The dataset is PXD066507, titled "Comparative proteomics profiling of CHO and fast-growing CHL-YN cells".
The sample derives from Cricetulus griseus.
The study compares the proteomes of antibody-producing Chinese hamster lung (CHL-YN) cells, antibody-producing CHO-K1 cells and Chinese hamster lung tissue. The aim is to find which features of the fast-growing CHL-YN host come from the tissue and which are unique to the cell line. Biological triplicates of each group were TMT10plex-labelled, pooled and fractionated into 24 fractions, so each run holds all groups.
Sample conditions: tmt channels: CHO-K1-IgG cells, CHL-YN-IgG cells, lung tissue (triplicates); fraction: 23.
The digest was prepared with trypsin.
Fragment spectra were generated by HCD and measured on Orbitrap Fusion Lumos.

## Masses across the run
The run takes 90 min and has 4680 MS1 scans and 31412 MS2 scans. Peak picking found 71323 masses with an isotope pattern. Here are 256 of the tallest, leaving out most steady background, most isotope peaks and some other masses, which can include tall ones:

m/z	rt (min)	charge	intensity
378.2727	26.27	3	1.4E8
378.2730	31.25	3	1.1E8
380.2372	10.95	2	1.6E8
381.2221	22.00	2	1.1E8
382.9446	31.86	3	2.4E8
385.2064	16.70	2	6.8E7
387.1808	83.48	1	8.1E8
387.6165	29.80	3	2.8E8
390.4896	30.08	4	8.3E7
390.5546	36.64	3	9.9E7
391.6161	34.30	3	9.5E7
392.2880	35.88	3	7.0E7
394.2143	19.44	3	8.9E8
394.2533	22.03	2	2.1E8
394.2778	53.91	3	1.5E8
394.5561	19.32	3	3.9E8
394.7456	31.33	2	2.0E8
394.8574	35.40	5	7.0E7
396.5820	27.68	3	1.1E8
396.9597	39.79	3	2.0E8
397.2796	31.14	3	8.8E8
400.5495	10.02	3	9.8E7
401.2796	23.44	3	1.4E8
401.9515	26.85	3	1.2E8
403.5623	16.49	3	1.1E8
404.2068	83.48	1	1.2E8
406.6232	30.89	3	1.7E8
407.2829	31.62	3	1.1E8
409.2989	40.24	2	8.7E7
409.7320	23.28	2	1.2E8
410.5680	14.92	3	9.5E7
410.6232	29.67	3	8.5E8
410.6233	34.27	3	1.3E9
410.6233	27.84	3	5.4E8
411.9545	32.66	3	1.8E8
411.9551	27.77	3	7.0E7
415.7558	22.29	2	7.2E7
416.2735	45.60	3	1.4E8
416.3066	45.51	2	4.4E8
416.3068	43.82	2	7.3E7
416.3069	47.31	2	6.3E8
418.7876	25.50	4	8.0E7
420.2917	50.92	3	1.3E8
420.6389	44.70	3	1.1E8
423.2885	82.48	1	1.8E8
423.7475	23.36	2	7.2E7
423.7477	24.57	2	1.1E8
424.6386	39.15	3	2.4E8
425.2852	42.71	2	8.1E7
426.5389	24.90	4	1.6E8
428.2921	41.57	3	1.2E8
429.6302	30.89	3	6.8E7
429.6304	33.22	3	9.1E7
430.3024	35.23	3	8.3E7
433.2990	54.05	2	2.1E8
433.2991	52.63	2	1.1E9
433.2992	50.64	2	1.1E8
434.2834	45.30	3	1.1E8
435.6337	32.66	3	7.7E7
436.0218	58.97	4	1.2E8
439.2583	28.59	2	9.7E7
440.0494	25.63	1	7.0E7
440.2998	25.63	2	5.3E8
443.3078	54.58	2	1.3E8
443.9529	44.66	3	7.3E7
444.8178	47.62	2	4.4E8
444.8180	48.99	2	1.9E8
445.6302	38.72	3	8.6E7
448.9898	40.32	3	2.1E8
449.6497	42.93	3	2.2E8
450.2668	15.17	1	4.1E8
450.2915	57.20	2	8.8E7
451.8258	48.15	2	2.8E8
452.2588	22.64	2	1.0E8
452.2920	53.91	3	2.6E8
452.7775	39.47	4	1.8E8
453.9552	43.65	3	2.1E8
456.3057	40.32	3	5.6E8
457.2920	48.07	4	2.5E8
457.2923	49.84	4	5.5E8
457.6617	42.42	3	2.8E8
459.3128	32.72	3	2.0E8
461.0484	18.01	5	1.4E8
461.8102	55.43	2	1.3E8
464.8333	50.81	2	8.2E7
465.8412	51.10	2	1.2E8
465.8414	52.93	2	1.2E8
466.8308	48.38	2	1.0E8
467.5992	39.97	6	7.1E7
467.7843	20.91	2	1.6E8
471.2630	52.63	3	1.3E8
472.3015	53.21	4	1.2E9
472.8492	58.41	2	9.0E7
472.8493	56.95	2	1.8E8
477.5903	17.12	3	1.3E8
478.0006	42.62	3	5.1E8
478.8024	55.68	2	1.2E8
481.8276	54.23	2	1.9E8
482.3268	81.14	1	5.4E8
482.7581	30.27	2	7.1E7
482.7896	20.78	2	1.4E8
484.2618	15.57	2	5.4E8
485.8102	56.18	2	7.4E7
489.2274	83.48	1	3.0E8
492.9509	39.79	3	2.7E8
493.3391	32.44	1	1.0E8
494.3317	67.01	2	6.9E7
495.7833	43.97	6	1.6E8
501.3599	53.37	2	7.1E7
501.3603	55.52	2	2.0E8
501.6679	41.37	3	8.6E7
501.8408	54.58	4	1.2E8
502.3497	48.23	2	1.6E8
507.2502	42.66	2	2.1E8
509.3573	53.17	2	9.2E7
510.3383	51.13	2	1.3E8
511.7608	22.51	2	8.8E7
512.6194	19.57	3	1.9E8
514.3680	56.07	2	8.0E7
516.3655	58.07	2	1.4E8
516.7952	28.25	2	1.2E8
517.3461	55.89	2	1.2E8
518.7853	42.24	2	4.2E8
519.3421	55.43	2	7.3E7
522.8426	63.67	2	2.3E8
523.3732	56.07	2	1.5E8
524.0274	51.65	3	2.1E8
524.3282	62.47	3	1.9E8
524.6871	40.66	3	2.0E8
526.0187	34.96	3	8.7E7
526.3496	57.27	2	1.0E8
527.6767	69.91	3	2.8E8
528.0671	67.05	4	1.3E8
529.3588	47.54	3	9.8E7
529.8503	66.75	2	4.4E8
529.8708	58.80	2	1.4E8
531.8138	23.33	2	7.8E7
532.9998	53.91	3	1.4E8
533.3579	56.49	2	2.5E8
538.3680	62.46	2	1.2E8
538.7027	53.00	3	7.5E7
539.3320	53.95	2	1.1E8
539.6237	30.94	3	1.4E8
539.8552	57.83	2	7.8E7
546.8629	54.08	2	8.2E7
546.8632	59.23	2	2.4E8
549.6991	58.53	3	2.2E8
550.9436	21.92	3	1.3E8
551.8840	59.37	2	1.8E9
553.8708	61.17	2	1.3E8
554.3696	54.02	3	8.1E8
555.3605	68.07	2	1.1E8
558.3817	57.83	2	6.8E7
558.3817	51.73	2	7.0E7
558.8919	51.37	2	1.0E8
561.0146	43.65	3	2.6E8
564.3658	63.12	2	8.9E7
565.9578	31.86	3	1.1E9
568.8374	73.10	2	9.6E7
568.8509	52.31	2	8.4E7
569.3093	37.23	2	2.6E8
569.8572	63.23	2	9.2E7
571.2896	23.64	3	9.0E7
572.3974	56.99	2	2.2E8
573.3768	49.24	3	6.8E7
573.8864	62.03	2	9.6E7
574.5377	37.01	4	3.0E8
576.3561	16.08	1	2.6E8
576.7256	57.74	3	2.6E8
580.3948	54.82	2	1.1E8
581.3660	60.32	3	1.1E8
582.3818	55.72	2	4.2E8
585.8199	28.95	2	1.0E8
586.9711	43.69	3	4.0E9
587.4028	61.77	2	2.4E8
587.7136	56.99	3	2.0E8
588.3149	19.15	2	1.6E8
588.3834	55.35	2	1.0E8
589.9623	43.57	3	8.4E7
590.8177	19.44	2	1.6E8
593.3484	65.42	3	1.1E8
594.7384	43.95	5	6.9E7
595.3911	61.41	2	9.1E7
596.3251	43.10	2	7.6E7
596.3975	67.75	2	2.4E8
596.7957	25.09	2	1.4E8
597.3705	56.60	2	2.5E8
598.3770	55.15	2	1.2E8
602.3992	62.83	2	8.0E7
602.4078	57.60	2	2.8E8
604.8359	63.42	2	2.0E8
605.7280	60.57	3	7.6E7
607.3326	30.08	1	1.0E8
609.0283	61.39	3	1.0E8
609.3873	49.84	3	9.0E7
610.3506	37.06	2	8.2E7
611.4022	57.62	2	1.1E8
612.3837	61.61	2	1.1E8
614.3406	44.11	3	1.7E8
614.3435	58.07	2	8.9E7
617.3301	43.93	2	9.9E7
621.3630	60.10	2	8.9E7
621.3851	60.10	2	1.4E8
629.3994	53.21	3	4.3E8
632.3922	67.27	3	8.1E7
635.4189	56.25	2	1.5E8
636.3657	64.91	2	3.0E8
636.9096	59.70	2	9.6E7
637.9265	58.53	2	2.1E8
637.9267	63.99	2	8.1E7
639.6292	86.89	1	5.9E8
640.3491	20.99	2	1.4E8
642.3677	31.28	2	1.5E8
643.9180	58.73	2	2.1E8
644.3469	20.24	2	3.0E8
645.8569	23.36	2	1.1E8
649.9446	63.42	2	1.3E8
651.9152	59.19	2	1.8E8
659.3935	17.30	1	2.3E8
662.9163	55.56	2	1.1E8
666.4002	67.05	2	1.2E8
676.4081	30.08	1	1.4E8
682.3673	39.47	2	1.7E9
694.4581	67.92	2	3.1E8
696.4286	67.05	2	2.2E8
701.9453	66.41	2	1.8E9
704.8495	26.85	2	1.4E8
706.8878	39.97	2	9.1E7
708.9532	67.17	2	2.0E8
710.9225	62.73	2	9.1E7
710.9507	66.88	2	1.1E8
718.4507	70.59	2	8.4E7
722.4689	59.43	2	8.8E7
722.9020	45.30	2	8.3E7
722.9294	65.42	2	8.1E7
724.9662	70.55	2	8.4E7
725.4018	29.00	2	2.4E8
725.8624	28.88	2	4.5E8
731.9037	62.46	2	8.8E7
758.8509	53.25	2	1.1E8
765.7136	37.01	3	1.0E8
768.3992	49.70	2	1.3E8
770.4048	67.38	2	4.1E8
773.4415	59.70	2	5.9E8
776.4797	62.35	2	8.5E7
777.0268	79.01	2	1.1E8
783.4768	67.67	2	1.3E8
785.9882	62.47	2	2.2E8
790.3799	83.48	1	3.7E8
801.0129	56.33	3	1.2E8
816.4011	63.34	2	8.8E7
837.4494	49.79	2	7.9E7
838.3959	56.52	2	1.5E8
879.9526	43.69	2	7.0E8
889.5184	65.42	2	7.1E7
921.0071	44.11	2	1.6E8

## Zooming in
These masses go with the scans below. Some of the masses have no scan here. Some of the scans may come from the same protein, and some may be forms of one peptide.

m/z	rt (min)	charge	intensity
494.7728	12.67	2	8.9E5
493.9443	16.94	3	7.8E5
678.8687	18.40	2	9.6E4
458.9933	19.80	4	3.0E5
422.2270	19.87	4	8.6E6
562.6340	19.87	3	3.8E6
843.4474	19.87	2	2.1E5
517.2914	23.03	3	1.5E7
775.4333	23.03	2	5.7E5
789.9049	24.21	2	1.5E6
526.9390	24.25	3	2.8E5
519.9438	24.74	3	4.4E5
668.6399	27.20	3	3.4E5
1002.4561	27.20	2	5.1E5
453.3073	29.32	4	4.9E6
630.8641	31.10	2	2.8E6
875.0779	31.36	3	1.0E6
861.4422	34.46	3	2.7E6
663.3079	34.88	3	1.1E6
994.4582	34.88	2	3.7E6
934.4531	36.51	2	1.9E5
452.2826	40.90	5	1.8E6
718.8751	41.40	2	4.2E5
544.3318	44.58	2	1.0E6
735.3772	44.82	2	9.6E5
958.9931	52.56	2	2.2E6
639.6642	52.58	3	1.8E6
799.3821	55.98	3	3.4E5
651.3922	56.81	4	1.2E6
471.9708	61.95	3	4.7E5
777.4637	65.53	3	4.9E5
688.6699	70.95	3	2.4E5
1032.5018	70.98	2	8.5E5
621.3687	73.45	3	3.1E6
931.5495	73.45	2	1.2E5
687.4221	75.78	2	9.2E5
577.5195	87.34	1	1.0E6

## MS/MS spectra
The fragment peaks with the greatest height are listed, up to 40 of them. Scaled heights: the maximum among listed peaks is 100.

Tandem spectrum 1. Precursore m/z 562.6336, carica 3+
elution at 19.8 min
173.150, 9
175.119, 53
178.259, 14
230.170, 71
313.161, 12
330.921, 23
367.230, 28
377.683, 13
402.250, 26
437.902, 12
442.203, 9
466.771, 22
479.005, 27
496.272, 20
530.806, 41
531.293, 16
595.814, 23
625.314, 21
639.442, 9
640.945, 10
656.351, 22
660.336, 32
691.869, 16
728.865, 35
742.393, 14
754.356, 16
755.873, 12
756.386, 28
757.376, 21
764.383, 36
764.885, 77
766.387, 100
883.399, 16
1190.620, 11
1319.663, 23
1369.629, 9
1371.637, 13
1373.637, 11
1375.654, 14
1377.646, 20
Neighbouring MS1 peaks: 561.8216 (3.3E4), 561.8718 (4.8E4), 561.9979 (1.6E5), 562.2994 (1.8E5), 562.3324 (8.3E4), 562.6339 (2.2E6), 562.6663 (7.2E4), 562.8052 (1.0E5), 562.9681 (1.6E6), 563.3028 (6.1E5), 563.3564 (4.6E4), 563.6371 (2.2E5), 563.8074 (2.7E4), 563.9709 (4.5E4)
Match: (tmt)-HEEEEAK(tmt)AER
Certainty: 0.99
Matched peaks:
175.119,y1
402.250,y5++
466.771,y6++
531.293,y7++
1190.620,y8
595.814,y8++
1319.663,y9
660.336,y9++
367.230,b1
496.272,b2
625.314,b3
313.161,b3++
754.356,b4
377.683,b4++
883.399,b5
442.203,b5++
656.351,b7++
691.869,b8++
756.386,b9++
230.170,intact tag

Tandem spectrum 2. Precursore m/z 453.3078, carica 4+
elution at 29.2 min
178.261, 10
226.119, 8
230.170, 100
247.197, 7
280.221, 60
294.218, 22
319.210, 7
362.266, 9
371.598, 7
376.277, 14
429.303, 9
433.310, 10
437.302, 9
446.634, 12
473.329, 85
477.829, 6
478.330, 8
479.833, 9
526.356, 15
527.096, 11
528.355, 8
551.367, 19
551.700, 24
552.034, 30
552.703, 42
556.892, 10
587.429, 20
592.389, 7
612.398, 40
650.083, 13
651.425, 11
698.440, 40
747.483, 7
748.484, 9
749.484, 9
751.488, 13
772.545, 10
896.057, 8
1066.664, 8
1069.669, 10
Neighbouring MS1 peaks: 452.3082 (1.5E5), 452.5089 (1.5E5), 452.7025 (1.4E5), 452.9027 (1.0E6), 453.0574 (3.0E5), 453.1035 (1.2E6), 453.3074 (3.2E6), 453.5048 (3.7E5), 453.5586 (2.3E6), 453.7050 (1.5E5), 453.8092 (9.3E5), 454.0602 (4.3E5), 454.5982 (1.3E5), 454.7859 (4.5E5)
Match: (tmt)-K(tmt)PAK(tmt)PQPK(tmt)
Certainty: 0.99
Matched peaks:
376.277,y1
473.329,y2
698.440,y4
528.355,y5++
612.398,y7++
587.429,b1
294.218,b1++
556.892,b4++
371.598,b4+++
446.634,b6+++
526.356,internal PAK(tmt)
230.170,intact tag

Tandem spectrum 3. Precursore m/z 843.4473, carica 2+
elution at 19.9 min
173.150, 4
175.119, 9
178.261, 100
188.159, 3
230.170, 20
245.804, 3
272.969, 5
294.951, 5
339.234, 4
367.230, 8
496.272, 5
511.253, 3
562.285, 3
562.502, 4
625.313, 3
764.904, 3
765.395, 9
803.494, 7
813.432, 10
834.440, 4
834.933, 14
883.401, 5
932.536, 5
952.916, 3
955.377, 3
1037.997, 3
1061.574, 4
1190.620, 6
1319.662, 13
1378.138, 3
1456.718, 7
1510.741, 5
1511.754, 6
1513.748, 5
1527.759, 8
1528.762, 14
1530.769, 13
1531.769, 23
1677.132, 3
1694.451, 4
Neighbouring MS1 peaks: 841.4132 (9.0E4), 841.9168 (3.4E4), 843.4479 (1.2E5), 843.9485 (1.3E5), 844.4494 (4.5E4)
Same neutral mass as scan 1, at another charge and at about the same time. Recurring here: scan 1's b1, b2, b3, b5, y1, y8 and y9.
Match: (tmt)-HEEEEAK(tmt)AER
Certainty: 0.99
Matched peaks:
175.119,y1
803.494,y5
932.536,y6
1061.574,y7
1190.620,y8
1319.662,y9
367.230,b1
496.272,b2
625.313,b3
883.401,b5
339.234,a1
834.440,precursor-H2O++
834.933,precursor-NH3++
230.170,intact tag

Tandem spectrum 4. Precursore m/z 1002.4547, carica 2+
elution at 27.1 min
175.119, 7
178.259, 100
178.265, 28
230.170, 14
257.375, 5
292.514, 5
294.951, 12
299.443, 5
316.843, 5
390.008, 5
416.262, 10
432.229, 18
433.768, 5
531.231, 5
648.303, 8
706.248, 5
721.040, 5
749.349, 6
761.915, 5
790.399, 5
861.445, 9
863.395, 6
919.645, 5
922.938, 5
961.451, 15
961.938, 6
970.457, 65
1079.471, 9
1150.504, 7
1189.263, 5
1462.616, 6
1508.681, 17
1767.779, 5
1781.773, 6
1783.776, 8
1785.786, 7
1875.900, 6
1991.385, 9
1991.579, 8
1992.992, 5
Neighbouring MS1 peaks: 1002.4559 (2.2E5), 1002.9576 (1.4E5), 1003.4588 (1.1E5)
Match: (tmt)-SDSETNSEASSSSM(ox)ALR
Certainty: 0.90
Matched peaks:
175.119,y1
432.229,b2
648.303,b4
749.349,b5
863.395,b6
1079.471,b8
1150.504,b9
790.399,y8-CH4SO
861.445,y9-CH4SO
1508.681,y15-CH4SO
970.457,precursor-CH4SO++
230.170,intact tag

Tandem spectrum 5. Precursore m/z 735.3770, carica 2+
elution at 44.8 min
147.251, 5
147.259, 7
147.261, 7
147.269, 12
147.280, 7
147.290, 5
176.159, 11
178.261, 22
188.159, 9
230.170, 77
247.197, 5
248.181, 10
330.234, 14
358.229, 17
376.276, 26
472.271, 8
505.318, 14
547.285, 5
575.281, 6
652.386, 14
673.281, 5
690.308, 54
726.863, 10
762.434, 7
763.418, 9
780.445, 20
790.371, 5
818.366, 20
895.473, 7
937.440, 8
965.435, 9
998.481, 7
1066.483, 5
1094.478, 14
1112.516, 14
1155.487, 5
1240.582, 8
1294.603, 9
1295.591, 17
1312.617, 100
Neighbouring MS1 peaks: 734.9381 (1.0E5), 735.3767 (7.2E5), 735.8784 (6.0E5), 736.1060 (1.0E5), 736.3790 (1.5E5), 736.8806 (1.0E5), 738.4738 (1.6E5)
Match: (tmt)-QNCDQFEK(tmt)
Certainty: 0.99
Matched peaks:
376.276,y1
505.318,y2
652.386,y3
780.445,y4
895.473,y5
998.481,y6
1112.516,y7
358.229,b1
472.271,b2
575.281,b3
690.308,b4
818.366,b5
965.435,b6
1094.478,b7
762.434,y4-H2O
763.418,y4-NH3
673.281,b4-NH3
330.234,a1
547.285,a3
790.371,a5
937.440,a6
1066.483,a7
726.863,precursor-NH3++
230.170,intact tag

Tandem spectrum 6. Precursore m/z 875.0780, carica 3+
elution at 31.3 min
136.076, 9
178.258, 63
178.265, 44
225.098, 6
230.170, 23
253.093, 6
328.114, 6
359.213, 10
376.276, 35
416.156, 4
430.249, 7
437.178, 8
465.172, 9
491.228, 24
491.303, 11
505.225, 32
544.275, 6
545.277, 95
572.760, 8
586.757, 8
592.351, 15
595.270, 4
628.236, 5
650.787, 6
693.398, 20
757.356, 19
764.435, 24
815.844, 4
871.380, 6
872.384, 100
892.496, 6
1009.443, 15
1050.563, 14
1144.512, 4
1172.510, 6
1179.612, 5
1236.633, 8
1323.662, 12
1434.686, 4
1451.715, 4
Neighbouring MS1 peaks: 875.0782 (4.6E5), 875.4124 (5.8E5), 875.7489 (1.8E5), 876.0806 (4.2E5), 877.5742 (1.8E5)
Match: (tmt)-EADPDDHYQSGEGTQATTDK(tmt)
Certainty: 0.99
Matched peaks:
376.276,y1
491.303,y2
592.351,y3
693.398,y4
764.435,y5
892.496,y6
1050.563,y8
1179.612,y9
1236.633,y10
1323.662,y11
1451.715,y12
359.213,b1
430.249,b2
545.277,b3
757.356,b5
872.384,b6
1009.443,b7
505.225,b7++
1172.510,b8
586.757,b8++
650.787,b9++
815.844,b13++
1434.686,y12-NH3
1144.512,a8
225.098,internal DH-CO
253.093,internal DH
328.114,internal DPD
416.156,internal DHY
465.172,internal PDDH
628.236,internal PDDHY
136.076,immonium Y
230.170,intact tag

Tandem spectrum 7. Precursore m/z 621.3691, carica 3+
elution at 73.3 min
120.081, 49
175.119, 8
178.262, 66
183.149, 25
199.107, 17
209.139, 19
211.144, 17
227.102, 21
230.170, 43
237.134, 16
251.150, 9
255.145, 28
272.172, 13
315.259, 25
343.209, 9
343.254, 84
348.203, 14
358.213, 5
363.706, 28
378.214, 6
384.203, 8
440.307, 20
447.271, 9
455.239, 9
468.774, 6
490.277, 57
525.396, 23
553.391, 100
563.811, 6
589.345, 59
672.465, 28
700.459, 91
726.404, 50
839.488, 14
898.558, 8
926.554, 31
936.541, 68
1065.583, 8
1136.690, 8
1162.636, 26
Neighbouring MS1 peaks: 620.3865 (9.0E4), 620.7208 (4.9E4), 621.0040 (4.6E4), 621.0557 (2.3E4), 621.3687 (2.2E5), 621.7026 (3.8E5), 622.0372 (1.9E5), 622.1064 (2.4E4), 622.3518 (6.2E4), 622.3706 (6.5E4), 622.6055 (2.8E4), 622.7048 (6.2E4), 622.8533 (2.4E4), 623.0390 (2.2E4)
Match: (tmt)-LPLFPEPLHVFAPR
Certainty: 0.99
Matched peaks:
175.119,y1
272.172,y2
343.209,y3
490.277,y4
589.345,y5
726.404,y6
363.706,y6++
839.488,y7
936.541,y8
468.774,y8++
1065.583,y9
1162.636,y10
343.254,b1
440.307,b2
553.391,b3
700.459,b4
926.554,b6
1136.690,b8
255.145,y2-NH3
315.259,a1
525.396,a3
672.465,a4
898.558,a6
183.149,internal PL-CO
199.107,internal PE-CO
209.139,internal HV-CO
211.144,internal PL
227.102,internal PE
237.134,internal HV
251.150,internal LH
348.203,internal PLH
358.213,internal PLF
384.203,internal HVF
447.271,internal PLHV
455.239,internal HVFA
120.081,immonium F
230.170,intact tag

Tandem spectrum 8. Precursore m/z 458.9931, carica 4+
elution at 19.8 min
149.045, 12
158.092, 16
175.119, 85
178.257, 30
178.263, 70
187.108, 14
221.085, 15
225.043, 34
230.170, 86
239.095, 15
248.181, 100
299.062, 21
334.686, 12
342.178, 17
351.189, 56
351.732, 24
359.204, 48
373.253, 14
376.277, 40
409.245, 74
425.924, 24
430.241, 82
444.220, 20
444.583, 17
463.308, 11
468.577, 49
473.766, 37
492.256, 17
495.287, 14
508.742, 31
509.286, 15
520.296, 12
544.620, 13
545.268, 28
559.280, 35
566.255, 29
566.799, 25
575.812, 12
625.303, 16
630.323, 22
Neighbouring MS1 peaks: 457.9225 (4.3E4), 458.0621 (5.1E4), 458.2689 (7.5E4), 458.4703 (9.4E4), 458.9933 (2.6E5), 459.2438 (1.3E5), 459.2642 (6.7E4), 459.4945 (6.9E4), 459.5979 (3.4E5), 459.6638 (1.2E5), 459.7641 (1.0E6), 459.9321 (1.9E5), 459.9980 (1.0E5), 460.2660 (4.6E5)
Match: (tmt)-K(tmt)DDEADRDAPSR
Certainty: 0.99
Matched peaks:
175.119,y1
359.204,y3
430.241,y4
545.268,y5
351.189,y6++
444.220,y8++
508.742,y9++
566.255,y10++
351.732,b2++
409.245,b3++
473.766,b4++
509.286,b5++
566.799,b6++
468.577,b8+++
492.256,b9+++
158.092,y1-NH3
342.178,y3-NH3
230.170,intact tag

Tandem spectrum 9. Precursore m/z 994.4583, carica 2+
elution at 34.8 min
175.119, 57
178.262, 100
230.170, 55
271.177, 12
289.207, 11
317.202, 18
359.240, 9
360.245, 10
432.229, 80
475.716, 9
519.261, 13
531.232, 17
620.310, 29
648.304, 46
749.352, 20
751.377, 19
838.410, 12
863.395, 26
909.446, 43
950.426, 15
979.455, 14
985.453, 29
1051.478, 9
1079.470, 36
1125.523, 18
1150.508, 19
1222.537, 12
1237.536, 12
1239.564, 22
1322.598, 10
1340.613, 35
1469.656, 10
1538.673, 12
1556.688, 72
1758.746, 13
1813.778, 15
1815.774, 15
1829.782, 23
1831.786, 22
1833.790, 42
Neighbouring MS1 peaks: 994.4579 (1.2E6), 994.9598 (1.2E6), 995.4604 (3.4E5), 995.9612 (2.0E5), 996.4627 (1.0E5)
Compared with scan 4, this peptide measures about 15.99 Da lighter. Recurring here: scan 4's b2, b4, b5, b6, b8, b9 and y1.
Match: (tmt)-SDSETNSEASSSSMALR
Certainty: 0.99
Matched peaks:
175.119,y1
359.240,y3
751.377,y7
838.410,y8
909.446,y9
1125.523,y11
1239.564,y12
1340.613,y13
1469.656,y14
1556.688,y15
317.202,b1
432.229,b2
519.261,b3
648.304,b4
749.352,b5
863.395,b6
950.426,b7
1079.470,b8
1150.508,b9
1237.536,b10
271.177,y2-NH3
1222.537,y12-NH3
1322.598,y13-H2O
1538.673,y15-H2O
289.207,a1
620.310,a4
1051.478,a8
985.453,precursor-H2O++
230.170,intact tag

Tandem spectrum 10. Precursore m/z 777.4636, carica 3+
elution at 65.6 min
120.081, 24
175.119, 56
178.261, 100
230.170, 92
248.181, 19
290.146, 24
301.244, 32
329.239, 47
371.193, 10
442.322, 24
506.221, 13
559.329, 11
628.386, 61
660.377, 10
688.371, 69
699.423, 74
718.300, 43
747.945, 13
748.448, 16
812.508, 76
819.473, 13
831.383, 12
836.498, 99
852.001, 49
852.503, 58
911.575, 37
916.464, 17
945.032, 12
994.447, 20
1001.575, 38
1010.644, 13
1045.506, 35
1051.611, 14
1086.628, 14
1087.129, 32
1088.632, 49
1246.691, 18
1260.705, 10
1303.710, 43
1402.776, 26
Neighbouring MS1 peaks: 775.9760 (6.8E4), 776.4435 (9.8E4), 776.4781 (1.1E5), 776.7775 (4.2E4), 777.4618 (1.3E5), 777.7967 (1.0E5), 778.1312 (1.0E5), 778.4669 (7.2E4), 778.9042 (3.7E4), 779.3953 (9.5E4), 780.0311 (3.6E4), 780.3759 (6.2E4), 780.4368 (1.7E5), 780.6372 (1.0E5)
Match: (tmt)-VLADALVVGPSSRPPPGLSLR
Certainty: 0.90
Matched peaks:
175.119,y1
836.498,y8
852.001,y17++
945.032,y19++
1001.575,y20++
329.239,b1
442.322,b2
628.386,b4
699.423,b5
812.508,b6
911.575,b7
1010.644,b8
747.945,b13++
819.473,y8-NH3
1246.691,y12-NH3
1303.710,y13-NH3
1402.776,y14-NH3
301.244,a1
371.193,internal LADA
230.170,intact tag
748.448,b13++ isotope
852.503,y17++ isotope

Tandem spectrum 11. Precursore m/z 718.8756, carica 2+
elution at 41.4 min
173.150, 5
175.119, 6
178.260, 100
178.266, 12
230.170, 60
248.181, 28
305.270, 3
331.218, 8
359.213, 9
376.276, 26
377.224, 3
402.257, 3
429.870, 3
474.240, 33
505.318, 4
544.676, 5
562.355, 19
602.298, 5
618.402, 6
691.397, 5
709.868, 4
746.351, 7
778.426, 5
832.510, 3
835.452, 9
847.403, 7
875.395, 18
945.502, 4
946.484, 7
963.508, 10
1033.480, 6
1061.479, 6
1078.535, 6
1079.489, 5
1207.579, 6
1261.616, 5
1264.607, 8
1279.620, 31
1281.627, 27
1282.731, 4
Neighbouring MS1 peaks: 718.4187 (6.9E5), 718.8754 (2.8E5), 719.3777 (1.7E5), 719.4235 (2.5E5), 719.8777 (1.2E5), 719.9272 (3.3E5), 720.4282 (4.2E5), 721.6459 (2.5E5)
Match: (tmt)-EDQGSEWK(tmt)
Certainty: 0.99
Matched peaks:
376.276,y1
562.355,y2
691.397,y3
778.426,y4
835.452,y5
963.508,y6
1078.535,y7
359.213,b1
474.240,b2
602.298,b3
746.351,b5
875.395,b6
1061.479,b7
945.502,y6-H2O
946.484,y6-NH3
331.218,a1
847.403,a6
1033.480,a7
709.868,precursor-H2O++
230.170,intact tag

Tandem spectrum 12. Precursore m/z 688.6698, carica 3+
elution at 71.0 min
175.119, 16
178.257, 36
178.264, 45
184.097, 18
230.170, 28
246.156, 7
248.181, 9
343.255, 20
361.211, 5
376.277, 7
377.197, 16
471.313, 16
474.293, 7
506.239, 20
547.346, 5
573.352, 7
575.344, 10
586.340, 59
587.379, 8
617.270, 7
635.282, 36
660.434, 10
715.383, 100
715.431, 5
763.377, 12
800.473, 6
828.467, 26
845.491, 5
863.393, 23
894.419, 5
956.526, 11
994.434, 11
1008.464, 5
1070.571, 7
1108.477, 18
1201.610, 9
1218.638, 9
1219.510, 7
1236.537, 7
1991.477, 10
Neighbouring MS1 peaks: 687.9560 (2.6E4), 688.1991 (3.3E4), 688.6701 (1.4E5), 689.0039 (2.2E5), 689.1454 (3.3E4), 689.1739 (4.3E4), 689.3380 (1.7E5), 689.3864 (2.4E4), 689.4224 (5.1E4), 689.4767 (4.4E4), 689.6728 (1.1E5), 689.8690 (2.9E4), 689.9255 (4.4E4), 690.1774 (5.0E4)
Match: (tmt)-LQDEIQNMK(succ)EEMAR
Certainty: 0.90
Matched peaks:
175.119,y1
246.156,y2
377.197,y3
506.239,y4
635.282,y5
863.393,y6
994.434,y7
1108.477,y8
1236.537,y9
343.255,b1
471.313,b2
586.340,b3
715.383,b4
828.467,b5
956.526,b6
1070.571,b7
1201.610,b8
617.270,y5-H2O
1219.510,y9-NH3
800.473,a5
230.170,intact tag

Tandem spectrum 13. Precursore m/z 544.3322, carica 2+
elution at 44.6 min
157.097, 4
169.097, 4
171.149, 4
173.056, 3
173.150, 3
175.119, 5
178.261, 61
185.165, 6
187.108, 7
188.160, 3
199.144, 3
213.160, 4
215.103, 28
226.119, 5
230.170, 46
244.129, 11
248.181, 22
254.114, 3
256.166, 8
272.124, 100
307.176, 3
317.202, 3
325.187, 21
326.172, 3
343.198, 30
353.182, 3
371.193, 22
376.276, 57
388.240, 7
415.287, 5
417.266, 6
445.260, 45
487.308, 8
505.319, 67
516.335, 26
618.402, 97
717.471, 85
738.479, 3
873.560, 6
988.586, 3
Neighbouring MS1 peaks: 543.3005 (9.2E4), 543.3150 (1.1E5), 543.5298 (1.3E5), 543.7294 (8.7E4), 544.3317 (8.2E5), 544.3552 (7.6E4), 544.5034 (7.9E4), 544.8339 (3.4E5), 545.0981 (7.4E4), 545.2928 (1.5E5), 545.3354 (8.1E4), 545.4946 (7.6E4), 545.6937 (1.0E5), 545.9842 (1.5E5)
Match: VDGVVLEK(tmt)
Certainty: 0.99
Matched peaks:
376.276,y1
505.319,y2
618.402,y3
717.471,y4
873.560,y6
988.586,y7
215.103,b2
272.124,b3
371.193,b4
487.308,y2-H2O
254.114,b3-H2O
353.182,b4-H2O
187.108,a2
244.129,a3
343.198,a4
157.097,internal GV
171.149,internal VV-CO
173.056,internal DG
185.165,internal VL-CO
199.144,internal VV
213.160,internal VL
256.166,internal GVV
230.170,intact tag

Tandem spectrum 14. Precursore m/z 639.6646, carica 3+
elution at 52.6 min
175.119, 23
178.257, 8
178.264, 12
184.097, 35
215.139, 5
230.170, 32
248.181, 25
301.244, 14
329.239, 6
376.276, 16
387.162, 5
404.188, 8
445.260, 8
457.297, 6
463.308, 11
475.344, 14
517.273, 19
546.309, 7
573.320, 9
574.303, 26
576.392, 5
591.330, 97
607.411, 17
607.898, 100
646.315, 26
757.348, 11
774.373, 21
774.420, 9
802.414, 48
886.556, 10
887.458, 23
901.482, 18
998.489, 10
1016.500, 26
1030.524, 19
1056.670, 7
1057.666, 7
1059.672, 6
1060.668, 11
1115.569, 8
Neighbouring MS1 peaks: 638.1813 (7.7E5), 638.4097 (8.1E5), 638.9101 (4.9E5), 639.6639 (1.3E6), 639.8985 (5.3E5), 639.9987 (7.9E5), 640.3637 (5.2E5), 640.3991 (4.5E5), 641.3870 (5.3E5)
Match: (tmt)-TNEK(succ)VELQELNDR
Certainty: 0.90
Matched peaks:
175.119,y1
404.188,y3
517.273,y4
646.315,y5
774.373,y6
887.458,y7
1016.500,y8
1115.569,y9
445.260,b2
574.303,b3
802.414,b4
901.482,b5
1030.524,b6
387.162,y3-NH3
757.348,y6-NH3
998.489,y8-H2O
546.309,a3
774.420,a4
230.170,intact tag

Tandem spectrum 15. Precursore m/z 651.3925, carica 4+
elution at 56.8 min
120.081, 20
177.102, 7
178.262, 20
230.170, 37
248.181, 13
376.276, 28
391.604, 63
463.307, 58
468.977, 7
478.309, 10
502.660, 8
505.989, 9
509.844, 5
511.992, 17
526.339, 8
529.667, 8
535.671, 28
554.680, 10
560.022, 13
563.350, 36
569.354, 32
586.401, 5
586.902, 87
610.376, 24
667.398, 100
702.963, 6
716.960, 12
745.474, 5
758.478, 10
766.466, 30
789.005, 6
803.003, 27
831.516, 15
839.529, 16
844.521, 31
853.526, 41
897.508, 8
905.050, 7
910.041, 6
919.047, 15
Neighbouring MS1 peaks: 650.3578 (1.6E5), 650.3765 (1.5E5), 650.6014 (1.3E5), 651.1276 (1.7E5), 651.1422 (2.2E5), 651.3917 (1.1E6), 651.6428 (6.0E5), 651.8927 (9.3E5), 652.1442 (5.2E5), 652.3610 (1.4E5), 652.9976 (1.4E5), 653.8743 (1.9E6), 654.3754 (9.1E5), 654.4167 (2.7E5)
Match: (tmt)-IK(tmt)K(tmt)DPYTATMVGFSK(tmt)
Certainty: 0.99
Matched peaks:
376.276,y1
463.307,y2
610.376,y3
667.398,y4
766.466,y5
897.508,y6
586.902,b4++
391.604,b4+++
716.960,b6++
478.309,b6+++
511.992,b7+++
803.003,b8++
535.671,b8+++
853.526,b9++
569.354,b9+++
919.047,b10++
758.478,b7-H2O++
844.521,b9-H2O++
910.041,b10-H2O++
120.081,immonium F
230.170,intact tag

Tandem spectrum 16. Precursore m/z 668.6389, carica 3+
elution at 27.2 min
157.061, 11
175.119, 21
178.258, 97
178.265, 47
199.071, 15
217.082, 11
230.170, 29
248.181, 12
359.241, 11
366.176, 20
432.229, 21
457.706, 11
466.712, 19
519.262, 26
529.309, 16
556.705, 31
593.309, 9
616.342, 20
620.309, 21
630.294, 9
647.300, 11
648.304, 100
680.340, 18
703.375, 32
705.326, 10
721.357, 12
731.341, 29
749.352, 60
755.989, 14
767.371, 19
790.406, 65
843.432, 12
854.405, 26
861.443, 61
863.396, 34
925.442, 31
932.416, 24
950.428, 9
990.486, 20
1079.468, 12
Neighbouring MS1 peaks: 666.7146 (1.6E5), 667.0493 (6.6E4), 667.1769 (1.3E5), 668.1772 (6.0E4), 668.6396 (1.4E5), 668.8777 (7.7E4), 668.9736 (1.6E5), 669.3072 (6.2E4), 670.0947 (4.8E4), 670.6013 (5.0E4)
Same neutral mass as scan 4, in a different charge state and at about the same time. Shared peaks include that scan's b2, b4, b5, b6, b8 and y1.
Match: (tmt)-SDSETNSEASSSSM(ox)ALR
Certainty: 0.99
Matched peaks:
175.119,y1
359.241,y3
593.309,y5
680.340,y6
767.371,y7
854.405,y8
925.442,y9
432.229,b2
519.262,b3
648.304,b4
749.352,b5
863.396,b6
950.428,b7
1079.468,b8
529.309,y5-CH4SO
616.342,y6-CH4SO
703.375,y7-CH4SO
790.406,y8-CH4SO
861.443,y9-CH4SO
990.486,y10-CH4SO
630.294,b4-H2O
731.341,b5-H2O
932.416,b7-H2O
620.309,a4
721.357,a5
199.071,internal SE-H2O
217.082,internal SE
230.170,intact tag

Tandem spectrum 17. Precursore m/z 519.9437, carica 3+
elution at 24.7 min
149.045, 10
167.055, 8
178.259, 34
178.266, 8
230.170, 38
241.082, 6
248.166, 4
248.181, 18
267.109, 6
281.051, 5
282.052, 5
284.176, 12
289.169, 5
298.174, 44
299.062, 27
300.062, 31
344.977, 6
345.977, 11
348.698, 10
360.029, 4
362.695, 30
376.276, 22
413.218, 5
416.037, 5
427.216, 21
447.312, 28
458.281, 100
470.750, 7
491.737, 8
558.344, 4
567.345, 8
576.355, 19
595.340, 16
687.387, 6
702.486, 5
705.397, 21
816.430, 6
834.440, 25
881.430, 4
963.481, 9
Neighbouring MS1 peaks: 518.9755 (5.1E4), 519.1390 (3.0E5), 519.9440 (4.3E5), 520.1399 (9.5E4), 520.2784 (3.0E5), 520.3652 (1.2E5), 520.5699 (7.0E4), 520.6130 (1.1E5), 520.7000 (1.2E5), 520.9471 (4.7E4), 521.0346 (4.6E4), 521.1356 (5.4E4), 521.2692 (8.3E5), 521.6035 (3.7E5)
Match: (tmt)-K(succ)HEEEEAK(tmt)
Certainty: 0.90
Matched peaks:
376.276,y1
447.312,y2
576.355,y3
705.397,y4
834.440,y5
963.481,y6
458.281,b1
595.340,b2
298.174,b2++
362.695,b3++
427.216,b4++
491.737,b5++
558.344,y3-H2O
687.387,y4-H2O
816.430,y5-H2O
289.169,b2-H2O++
567.345,a2
267.109,internal HE
230.170,intact tag

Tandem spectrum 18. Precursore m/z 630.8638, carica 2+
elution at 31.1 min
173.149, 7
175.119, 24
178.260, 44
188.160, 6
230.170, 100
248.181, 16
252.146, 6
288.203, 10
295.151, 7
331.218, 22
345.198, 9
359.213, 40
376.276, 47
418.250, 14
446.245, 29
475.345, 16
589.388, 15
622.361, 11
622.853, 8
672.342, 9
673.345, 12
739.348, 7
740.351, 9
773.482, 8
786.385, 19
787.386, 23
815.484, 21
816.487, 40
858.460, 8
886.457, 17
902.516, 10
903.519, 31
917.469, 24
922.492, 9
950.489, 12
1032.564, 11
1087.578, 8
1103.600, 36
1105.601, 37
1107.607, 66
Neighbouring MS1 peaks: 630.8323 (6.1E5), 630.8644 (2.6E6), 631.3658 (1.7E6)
Match: (tmt)-ESPENVK(tmt)
Certainty: 0.98
Matched peaks:
376.276,y1
475.345,y2
589.388,y3
815.484,y5
902.516,y6
359.213,b1
446.245,b2
672.342,b4
786.385,b5
331.218,a1
418.250,a2
230.170,intact tag

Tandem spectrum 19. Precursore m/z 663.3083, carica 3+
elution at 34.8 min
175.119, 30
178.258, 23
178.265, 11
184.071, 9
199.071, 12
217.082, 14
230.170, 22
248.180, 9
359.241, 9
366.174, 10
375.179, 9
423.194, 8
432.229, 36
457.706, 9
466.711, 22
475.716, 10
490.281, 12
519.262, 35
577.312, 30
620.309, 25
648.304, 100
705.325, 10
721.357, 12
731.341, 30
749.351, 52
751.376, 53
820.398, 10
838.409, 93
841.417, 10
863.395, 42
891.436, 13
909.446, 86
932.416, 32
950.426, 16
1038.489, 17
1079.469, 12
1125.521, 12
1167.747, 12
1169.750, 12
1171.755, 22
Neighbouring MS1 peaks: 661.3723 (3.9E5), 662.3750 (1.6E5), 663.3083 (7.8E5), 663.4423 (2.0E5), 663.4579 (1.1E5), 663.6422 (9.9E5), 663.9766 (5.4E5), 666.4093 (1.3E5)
Same neutral mass as scan 9, at another charge and at about the same time. Recurring here: scan 9's b7, b8, y1, y3, y7, y8, y9 and y11.
Match: (tmt)-SDSETNSEASSSSMALR
Certainty: 0.99
Matched peaks:
175.119,y1
359.241,y3
490.281,y4
577.312,y5
751.376,y7
838.409,y8
909.446,y9
1038.489,y10
1125.521,y11
432.229,b2
519.262,b3
648.304,b4
749.351,b5
863.395,b6
950.426,b7
1079.469,b8
820.398,y8-H2O
891.436,y9-H2O
731.341,b5-H2O
932.416,b7-H2O
620.309,a4
721.357,a5
199.071,internal SE-H2O
217.082,internal SE
230.170,intact tag

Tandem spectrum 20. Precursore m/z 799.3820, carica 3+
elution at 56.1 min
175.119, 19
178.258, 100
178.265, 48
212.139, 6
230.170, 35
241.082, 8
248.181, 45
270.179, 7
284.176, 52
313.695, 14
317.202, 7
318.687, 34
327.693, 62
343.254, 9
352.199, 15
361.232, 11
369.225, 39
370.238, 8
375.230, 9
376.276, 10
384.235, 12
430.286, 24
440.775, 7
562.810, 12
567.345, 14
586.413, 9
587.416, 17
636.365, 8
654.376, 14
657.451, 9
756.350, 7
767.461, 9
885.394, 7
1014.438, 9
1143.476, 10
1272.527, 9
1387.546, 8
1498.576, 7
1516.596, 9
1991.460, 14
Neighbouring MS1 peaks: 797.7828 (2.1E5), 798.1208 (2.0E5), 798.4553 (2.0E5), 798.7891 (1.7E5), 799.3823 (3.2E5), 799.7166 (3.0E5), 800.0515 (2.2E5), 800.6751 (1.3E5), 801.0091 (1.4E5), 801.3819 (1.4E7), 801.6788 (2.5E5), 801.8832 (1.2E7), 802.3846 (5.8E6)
Match: (tmt)-SIHSLLEDEEEEEEEPPR
Certainty: 0.99
Matched peaks:
175.119,y1
369.225,y3
756.350,y6
885.394,y7
1014.438,y8
1143.476,y9
1272.527,y10
1387.546,y11
1516.596,y12
317.202,b1
430.286,b2
567.345,b3
284.176,b3++
654.376,b4
327.693,b4++
767.461,b5
384.235,b5++
440.775,b6++
562.810,b8++
352.199,y3-NH3
1498.576,y12-H2O
636.365,b4-H2O
318.687,b4-H2O++
375.230,b5-H2O++
230.170,intact tag

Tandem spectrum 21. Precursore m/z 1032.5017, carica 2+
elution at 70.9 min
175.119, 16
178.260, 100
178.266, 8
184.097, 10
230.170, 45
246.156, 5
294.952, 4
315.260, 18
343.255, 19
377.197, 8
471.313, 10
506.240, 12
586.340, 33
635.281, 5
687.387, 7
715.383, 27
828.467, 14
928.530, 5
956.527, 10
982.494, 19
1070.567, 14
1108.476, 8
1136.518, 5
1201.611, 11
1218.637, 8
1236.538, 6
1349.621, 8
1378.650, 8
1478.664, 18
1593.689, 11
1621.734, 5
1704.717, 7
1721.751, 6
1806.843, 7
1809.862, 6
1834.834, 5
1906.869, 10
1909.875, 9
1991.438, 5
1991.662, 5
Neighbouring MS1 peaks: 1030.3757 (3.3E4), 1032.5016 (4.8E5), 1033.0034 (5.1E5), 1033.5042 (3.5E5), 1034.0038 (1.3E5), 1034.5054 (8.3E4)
The same neutral mass as scan 12, at another charge and at about the same time. The peaks in common include that scan's b8, y1, y2, y3, y4, y5, y8 and y9.
Match: (tmt)-LQDEIQNMK(succ)EEMAR
Certainty: 0.90
Matched peaks:
175.119,y1
246.156,y2
377.197,y3
506.240,y4
635.281,y5
1108.476,y8
1236.538,y9
1349.621,y10
1478.664,y11
1593.689,y12
1721.751,y13
343.255,b1
471.313,b2
586.340,b3
715.383,b4
828.467,b5
956.527,b6
1070.567,b7
1201.611,b8
1704.717,y13-NH3
315.260,a1
687.387,a4
928.530,a6
230.170,intact tag

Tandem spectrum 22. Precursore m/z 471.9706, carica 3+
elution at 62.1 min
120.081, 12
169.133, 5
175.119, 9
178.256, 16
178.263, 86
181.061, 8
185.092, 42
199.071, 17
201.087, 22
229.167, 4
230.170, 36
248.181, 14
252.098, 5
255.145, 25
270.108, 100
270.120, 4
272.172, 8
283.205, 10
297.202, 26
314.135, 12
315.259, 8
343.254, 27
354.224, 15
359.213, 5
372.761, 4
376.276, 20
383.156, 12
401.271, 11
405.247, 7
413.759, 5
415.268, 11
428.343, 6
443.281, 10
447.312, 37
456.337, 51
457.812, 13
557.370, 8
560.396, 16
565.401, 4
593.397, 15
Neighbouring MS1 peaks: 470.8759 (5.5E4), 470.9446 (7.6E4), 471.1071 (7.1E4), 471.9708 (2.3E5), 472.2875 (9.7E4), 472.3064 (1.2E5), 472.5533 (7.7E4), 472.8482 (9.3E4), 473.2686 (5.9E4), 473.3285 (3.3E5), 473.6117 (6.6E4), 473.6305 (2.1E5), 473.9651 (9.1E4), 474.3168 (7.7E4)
Match: (tmt)-LLHNFLAK(tmt)
Certainty: 0.95
Matched peaks:
376.276,y1
447.312,y2
560.396,y3
343.254,b1
456.337,b2
593.397,b3
297.202,b3++
354.224,b4++
315.259,a1
428.343,a2
565.401,a3
120.081,immonium F
230.170,intact tag

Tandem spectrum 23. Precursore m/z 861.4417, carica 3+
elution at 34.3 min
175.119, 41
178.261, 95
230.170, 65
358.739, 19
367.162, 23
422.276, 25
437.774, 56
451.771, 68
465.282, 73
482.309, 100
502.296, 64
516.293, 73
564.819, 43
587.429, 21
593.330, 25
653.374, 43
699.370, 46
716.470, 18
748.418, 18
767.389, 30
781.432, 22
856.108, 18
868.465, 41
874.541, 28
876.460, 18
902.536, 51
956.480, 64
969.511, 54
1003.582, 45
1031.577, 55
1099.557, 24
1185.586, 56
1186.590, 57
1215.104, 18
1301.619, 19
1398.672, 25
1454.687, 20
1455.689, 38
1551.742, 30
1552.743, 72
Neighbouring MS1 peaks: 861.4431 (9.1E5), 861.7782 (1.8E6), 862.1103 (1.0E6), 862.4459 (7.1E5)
Match: (tmt)-K(tmt)EGEEPGPDSETSQGNPPLR
Certainty: 0.99
Matched peaks:
175.119,y1
482.309,y4
653.374,y6
781.432,y7
868.465,y8
969.511,y9
1185.586,y11
1454.687,y14
1551.742,y15
587.429,b1
716.470,b2
358.739,b2++
902.536,b4
451.771,b4++
1031.577,b5
516.293,b5++
564.819,b6++
593.330,b7++
699.370,b9++
465.282,y4-NH3
874.541,a4
1003.582,a5
367.162,internal PGPD
230.170,intact tag
1186.590,y11 isotope

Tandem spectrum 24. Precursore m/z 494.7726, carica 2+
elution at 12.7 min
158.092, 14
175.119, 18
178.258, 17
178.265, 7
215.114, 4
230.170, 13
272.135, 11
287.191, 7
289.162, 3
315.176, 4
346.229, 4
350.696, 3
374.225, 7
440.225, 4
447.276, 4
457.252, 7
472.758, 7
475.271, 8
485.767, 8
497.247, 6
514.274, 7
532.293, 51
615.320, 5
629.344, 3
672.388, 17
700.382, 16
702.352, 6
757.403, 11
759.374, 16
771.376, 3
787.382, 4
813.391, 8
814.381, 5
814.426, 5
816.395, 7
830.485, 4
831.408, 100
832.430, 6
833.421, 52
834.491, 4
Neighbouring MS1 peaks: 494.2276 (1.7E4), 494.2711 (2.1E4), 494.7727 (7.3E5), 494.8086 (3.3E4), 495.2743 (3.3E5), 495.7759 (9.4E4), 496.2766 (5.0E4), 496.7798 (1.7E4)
Match: (tmt)-GSTGPAGGR
Certainty: 0.99
Matched peaks:
175.119,y1
289.162,y3
457.252,y5
514.274,y6
615.320,y7
702.352,y8
287.191,b1
374.225,b2
475.271,b3
532.293,b4
629.344,b5
700.382,b6
757.403,b7
814.426,b8
158.092,y1-NH3
215.114,y2-NH3
272.135,y3-NH3
440.225,y5-NH3
497.247,y6-NH3
346.229,a2
447.276,a3
672.388,a6
485.767,precursor-H2O++
230.170,intact tag

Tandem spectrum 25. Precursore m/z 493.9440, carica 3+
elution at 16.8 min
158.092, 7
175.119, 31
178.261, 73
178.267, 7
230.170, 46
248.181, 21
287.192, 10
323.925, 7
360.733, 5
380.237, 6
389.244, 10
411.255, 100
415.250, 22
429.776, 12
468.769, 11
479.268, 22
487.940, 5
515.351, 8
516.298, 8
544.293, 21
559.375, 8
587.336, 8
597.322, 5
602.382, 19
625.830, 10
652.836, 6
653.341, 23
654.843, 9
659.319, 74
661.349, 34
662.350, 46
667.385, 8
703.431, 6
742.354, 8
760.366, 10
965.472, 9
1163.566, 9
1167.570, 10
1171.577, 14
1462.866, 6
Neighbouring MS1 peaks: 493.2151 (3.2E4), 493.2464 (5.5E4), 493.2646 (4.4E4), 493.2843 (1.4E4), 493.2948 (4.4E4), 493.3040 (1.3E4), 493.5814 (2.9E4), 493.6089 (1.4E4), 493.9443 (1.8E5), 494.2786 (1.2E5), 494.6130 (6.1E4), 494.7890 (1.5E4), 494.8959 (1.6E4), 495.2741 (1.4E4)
Match: (tmt)-GQEDTTSK(tmt)R
Certainty: 0.99
Matched peaks:
175.119,y1
360.733,y4++
411.255,y5++
468.769,y6++
597.322,y8++
287.192,b1
415.250,b2
544.293,b3
659.319,b4
760.366,b5
158.092,y1-NH3
515.351,y2-NH3
602.382,y3-NH3
703.431,y4-NH3
742.354,b5-H2O
516.298,a3
487.940,precursor-H2O+++
230.170,intact tag

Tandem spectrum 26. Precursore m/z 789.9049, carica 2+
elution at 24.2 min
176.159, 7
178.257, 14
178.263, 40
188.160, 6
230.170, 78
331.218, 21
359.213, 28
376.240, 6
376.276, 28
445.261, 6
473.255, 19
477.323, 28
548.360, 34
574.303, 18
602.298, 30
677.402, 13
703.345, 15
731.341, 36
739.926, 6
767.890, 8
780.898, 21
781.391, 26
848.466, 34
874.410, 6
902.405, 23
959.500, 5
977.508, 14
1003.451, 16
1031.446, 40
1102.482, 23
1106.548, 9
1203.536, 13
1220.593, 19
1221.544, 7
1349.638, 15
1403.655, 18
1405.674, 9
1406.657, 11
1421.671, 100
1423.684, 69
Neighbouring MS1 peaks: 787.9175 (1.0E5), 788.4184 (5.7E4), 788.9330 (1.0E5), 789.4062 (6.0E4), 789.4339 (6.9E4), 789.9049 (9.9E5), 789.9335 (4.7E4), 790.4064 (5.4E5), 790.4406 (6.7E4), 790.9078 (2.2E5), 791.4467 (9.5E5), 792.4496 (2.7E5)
Match: (tmt)-ENEEGNEATK(tmt)
Certainty: 0.99
Matched peaks:
376.276,y1
477.323,y2
548.360,y3
677.402,y4
848.466,y6
977.508,y7
1106.548,y8
1220.593,y9
359.213,b1
473.255,b2
602.298,b3
731.341,b4
902.405,b6
1031.446,b7
1102.482,b8
1203.536,b9
959.500,y7-H2O
331.218,a1
445.261,a2
574.303,a3
703.345,a4
874.410,a6
1003.451,a7
780.898,precursor-H2O++
781.391,precursor-NH3++
230.170,intact tag

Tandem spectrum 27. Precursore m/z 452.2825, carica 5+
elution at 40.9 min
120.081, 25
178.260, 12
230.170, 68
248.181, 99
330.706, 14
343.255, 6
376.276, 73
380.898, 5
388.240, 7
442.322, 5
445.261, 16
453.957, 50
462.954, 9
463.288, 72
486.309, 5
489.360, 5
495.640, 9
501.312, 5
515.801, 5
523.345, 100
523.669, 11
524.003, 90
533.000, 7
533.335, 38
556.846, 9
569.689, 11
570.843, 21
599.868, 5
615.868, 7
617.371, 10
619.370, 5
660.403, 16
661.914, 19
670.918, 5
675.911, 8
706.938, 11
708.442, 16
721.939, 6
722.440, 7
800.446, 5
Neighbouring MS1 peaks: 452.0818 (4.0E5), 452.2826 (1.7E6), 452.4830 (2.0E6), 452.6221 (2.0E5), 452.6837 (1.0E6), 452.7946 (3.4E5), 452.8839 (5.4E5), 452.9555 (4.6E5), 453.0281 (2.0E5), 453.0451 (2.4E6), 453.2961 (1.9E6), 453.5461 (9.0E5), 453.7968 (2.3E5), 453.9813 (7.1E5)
Match: unassigned

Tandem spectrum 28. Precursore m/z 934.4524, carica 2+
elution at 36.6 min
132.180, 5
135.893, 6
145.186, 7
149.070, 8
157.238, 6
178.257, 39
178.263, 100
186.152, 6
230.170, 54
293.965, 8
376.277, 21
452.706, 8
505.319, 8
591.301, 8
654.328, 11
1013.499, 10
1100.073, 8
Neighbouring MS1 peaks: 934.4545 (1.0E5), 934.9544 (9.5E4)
Match: (tmt)-YSSSSGGSYEEEK(tmt)
Certainty: 0.90
Matched peaks:
376.277,y1
505.319,y2
1013.499,y6
654.328,b4
230.170,intact tag

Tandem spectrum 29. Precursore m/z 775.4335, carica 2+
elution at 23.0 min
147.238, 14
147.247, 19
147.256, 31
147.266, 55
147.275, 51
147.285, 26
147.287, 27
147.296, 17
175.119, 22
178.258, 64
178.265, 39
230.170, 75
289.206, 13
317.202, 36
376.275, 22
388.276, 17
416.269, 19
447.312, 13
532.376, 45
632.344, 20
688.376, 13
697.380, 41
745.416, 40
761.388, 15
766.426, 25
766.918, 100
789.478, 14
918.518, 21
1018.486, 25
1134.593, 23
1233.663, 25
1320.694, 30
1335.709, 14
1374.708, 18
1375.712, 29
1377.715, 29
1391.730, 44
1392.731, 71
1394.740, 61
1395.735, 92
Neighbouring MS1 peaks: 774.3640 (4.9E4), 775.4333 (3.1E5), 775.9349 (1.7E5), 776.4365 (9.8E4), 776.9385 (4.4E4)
Match: (tmt)-SVSEEQEK(tmt)R
Certainty: 0.99
Matched peaks:
175.119,y1
532.376,y2
789.478,y4
918.518,y5
1134.593,y7
1233.663,y8
317.202,b1
416.269,b2
632.344,b4
761.388,b5
1018.486,b7
688.376,b8++
289.206,a1
388.276,a2
766.426,precursor-H2O++
766.918,precursor-NH3++
230.170,intact tag

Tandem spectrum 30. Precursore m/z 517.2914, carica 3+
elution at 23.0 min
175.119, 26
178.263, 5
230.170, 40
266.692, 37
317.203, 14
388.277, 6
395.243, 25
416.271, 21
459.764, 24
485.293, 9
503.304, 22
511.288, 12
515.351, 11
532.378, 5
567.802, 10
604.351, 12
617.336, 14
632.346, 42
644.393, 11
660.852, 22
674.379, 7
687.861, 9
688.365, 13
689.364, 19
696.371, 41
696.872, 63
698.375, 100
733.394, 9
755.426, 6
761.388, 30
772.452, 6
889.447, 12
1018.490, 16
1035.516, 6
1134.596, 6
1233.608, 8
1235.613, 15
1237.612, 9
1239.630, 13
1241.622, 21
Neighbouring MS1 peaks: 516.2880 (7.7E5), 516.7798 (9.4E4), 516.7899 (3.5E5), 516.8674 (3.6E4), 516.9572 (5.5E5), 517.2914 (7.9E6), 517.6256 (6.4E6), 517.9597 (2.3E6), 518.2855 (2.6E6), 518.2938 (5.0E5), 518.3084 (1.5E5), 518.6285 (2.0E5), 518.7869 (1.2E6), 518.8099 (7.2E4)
The same neutral mass as scan 29, at another charge and at about the same time. The peaks in common include scan 29's b1, b2, b4, b5, b7, y1, y2 and y7.
Match: (tmt)-SVSEEQEK(tmt)R
Certainty: 0.99
Matched peaks:
175.119,y1
532.378,y2
266.692,y2++
395.243,y4++
459.764,y5++
1134.596,y7
567.802,y7++
617.336,y8++
317.203,b1
416.271,b2
503.304,b3
632.346,b4
761.388,b5
889.447,b6
1018.490,b7
515.351,y2-NH3
644.393,y3-NH3
772.452,y4-NH3
485.293,b3-H2O
388.277,a2
604.351,a4
733.394,a5
511.288,precursor-H2O+++
230.170,intact tag

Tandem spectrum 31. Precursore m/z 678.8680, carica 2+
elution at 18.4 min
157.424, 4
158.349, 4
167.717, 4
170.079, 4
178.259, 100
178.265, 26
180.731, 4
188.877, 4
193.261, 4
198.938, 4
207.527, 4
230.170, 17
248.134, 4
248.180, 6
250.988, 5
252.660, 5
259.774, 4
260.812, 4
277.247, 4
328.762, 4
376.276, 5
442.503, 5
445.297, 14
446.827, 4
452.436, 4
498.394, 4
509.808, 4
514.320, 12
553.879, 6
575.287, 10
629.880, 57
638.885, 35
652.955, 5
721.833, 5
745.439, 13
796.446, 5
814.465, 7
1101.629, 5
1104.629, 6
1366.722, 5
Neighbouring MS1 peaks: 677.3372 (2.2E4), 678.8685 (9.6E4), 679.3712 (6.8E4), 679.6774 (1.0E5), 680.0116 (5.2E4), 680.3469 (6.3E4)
Match: unknown

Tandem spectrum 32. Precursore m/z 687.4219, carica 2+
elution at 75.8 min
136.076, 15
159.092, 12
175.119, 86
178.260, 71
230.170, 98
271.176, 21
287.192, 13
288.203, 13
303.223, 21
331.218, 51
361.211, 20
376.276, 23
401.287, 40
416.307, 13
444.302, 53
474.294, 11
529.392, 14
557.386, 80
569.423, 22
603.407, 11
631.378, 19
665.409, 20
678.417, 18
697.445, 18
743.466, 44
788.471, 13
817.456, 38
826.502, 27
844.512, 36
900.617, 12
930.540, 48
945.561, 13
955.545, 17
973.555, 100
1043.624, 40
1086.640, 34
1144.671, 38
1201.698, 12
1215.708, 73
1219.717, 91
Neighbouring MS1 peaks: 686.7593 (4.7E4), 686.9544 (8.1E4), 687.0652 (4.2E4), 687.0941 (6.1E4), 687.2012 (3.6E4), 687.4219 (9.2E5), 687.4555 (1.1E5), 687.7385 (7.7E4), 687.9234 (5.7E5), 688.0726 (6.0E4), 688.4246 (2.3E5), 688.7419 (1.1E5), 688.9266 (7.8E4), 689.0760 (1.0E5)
Match: (tmt)-TLLWTELIR
Certainty: 0.99
Matched peaks:
175.119,y1
288.203,y2
401.287,y3
631.378,y5
817.456,y6
930.540,y7
1043.624,y8
331.218,b1
444.302,b2
557.386,b3
743.466,b4
844.512,b5
973.555,b6
1086.640,b7
271.176,y2-NH3
826.502,b5-H2O
955.545,b6-H2O
303.223,a1
416.307,a2
529.392,a3
945.561,a6
678.417,precursor-H2O++
159.092,immonium W
230.170,intact tag

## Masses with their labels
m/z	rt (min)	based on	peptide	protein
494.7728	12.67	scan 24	(tmt)-GSTGPAGGR	Col1a2
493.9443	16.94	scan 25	(tmt)-GQEDTTSK(tmt)R	PWWP domain-containing protein MUM1-like protein (A0A061I2A9)
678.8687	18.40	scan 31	unknown	-
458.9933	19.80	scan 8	(tmt)-K(tmt)DDEADRDAPSR	Itpr1
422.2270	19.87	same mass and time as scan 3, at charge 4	(tmt)-HEEEEAK(tmt)AER	Psma4
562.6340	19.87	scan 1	(tmt)-HEEEEAK(tmt)AER	Psma4
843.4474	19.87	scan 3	(tmt)-HEEEEAK(tmt)AER	Psma4
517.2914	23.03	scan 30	(tmt)-SVSEEQEK(tmt)R	Tbc1d15
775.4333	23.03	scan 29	(tmt)-SVSEEQEK(tmt)R	Tbc1d15
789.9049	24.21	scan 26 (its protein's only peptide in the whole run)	(tmt)-ENEEGNEATK(tmt)	Scn7a (rests on one peptide)
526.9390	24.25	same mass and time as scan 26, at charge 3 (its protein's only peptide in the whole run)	(tmt)-ENEEGNEATK(tmt)	Scn7a (rests on one peptide)
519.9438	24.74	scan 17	(tmt)-K(succ)HEEEEAK(tmt)	Psma4
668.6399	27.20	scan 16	(tmt)-SDSETNSEASSSSM(ox)ALR	DNA (cytosine-5)-methyltransferase 1 (A0A061I9I5)
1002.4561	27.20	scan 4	(tmt)-SDSETNSEASSSSM(ox)ALR	DNA (cytosine-5)-methyltransferase 1 (A0A061I9I5)
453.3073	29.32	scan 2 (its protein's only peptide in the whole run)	(tmt)-K(tmt)PAK(tmt)PQPK(tmt)	Ythdf1 (rests on one peptide)
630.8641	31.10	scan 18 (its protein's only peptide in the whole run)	(tmt)-ESPENVK(tmt)	Nol7 (rests on one peptide)
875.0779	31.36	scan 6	(tmt)-EADPDDHYQSGEGTQATTDK(tmt)	Itpr1
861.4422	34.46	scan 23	(tmt)-K(tmt)EGEEPGPDSETSQGNPPLR	Madd
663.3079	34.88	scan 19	(tmt)-SDSETNSEASSSSMALR	DNA (cytosine-5)-methyltransferase 1 (A0A061I9I5)
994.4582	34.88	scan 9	(tmt)-SDSETNSEASSSSMALR	DNA (cytosine-5)-methyltransferase 1 (A0A061I9I5)
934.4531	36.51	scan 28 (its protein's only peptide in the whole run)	(tmt)-YSSSSGGSYEEEK(tmt)	Fryl (rests on one peptide)
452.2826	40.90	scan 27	unknown	-
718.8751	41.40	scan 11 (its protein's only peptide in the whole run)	(tmt)-EDQGSEWK(tmt)	Nrp2 (rests on one peptide)
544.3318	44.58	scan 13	VDGVVLEK(tmt)	Ptgfrn
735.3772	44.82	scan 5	(tmt)-QNCDQFEK(tmt)	ALB of Bos taurus, a contaminant
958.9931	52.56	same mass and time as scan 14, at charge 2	(tmt)-TNEK(succ)VELQELNDR	VIM
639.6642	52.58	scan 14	(tmt)-TNEK(succ)VELQELNDR	VIM
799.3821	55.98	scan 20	(tmt)-SIHSLLEDEEEEEEEPPR	PWWP domain-containing protein MUM1-like protein (A0A061I2A9)
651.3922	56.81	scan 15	(tmt)-IK(tmt)K(tmt)DPYTATMVGFSK(tmt)	Tbc1d15
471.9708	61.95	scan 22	(tmt)-LLHNFLAK(tmt)	Acyl-coenzyme A thioesterase 9 (A0A061HZ82)
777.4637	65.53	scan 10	(tmt)-VLADALVVGPSSRPPPGLSLR	Ptgfrn
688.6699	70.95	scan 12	(tmt)-LQDEIQNMK(succ)EEMAR	VIM
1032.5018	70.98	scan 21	(tmt)-LQDEIQNMK(succ)EEMAR	VIM
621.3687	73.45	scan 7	(tmt)-LPLFPEPLHVFAPR	DNA (cytosine-5)-methyltransferase 1 (A0A061I9I5)
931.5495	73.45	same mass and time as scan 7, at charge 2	(tmt)-LPLFPEPLHVFAPR	DNA (cytosine-5)-methyltransferase 1 (A0A061I9I5)
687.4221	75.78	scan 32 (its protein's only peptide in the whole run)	(tmt)-TLLWTELIR	Ndufs8 (rests on one peptide)
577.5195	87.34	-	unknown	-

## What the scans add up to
- Scans 1, 3 and 17: 2 peptides of Proteasome subunit alpha type (Psma4, G3H0C2). These scans cover residues 239-249 of its 261 residues.
- Scans 4, 7, 9, 16 and 19: 2 peptides of DNA (cytosine-5)-methyltransferase 1 (H671_4g12469, A0A061I9I5). These scans cover residues 518-534 and 1731-1744 of its 2024 residues.
- Scans 6 and 8: 2 peptides of Inositol 1,4,5-trisphosphate receptor (Itpr1, A0A9J7H4X9). These scans cover residues 1875-1886 and 1921-1940 of its 2747 residues.
- Scans 10 and 13: 2 peptides of Prostaglandin F2 receptor negative regulator (Ptgfrn, A0A9J7J584). These scans cover residues 295-315 and 781-788 of its 1035 residues.
- Scans 12, 14 and 21: 2 peptides of Vimentin (VIM, P48670). These scans cover residues 83-95 and 347-360 of its 448 residues.
- Scans 15, 29 and 30: 2 peptides of TBC1 domain family member 15 (Tbc1d15, A0A8C2MJC3). These scans cover residues 221-235 and 375-383 of its 673 residues.
- Scans 20 and 25: 2 peptides of PWWP domain-containing protein MUM1-like protein (H671_5g15036, A0A061I2A9). These scans cover residues 213-221 and 364-381 of its 701 residues.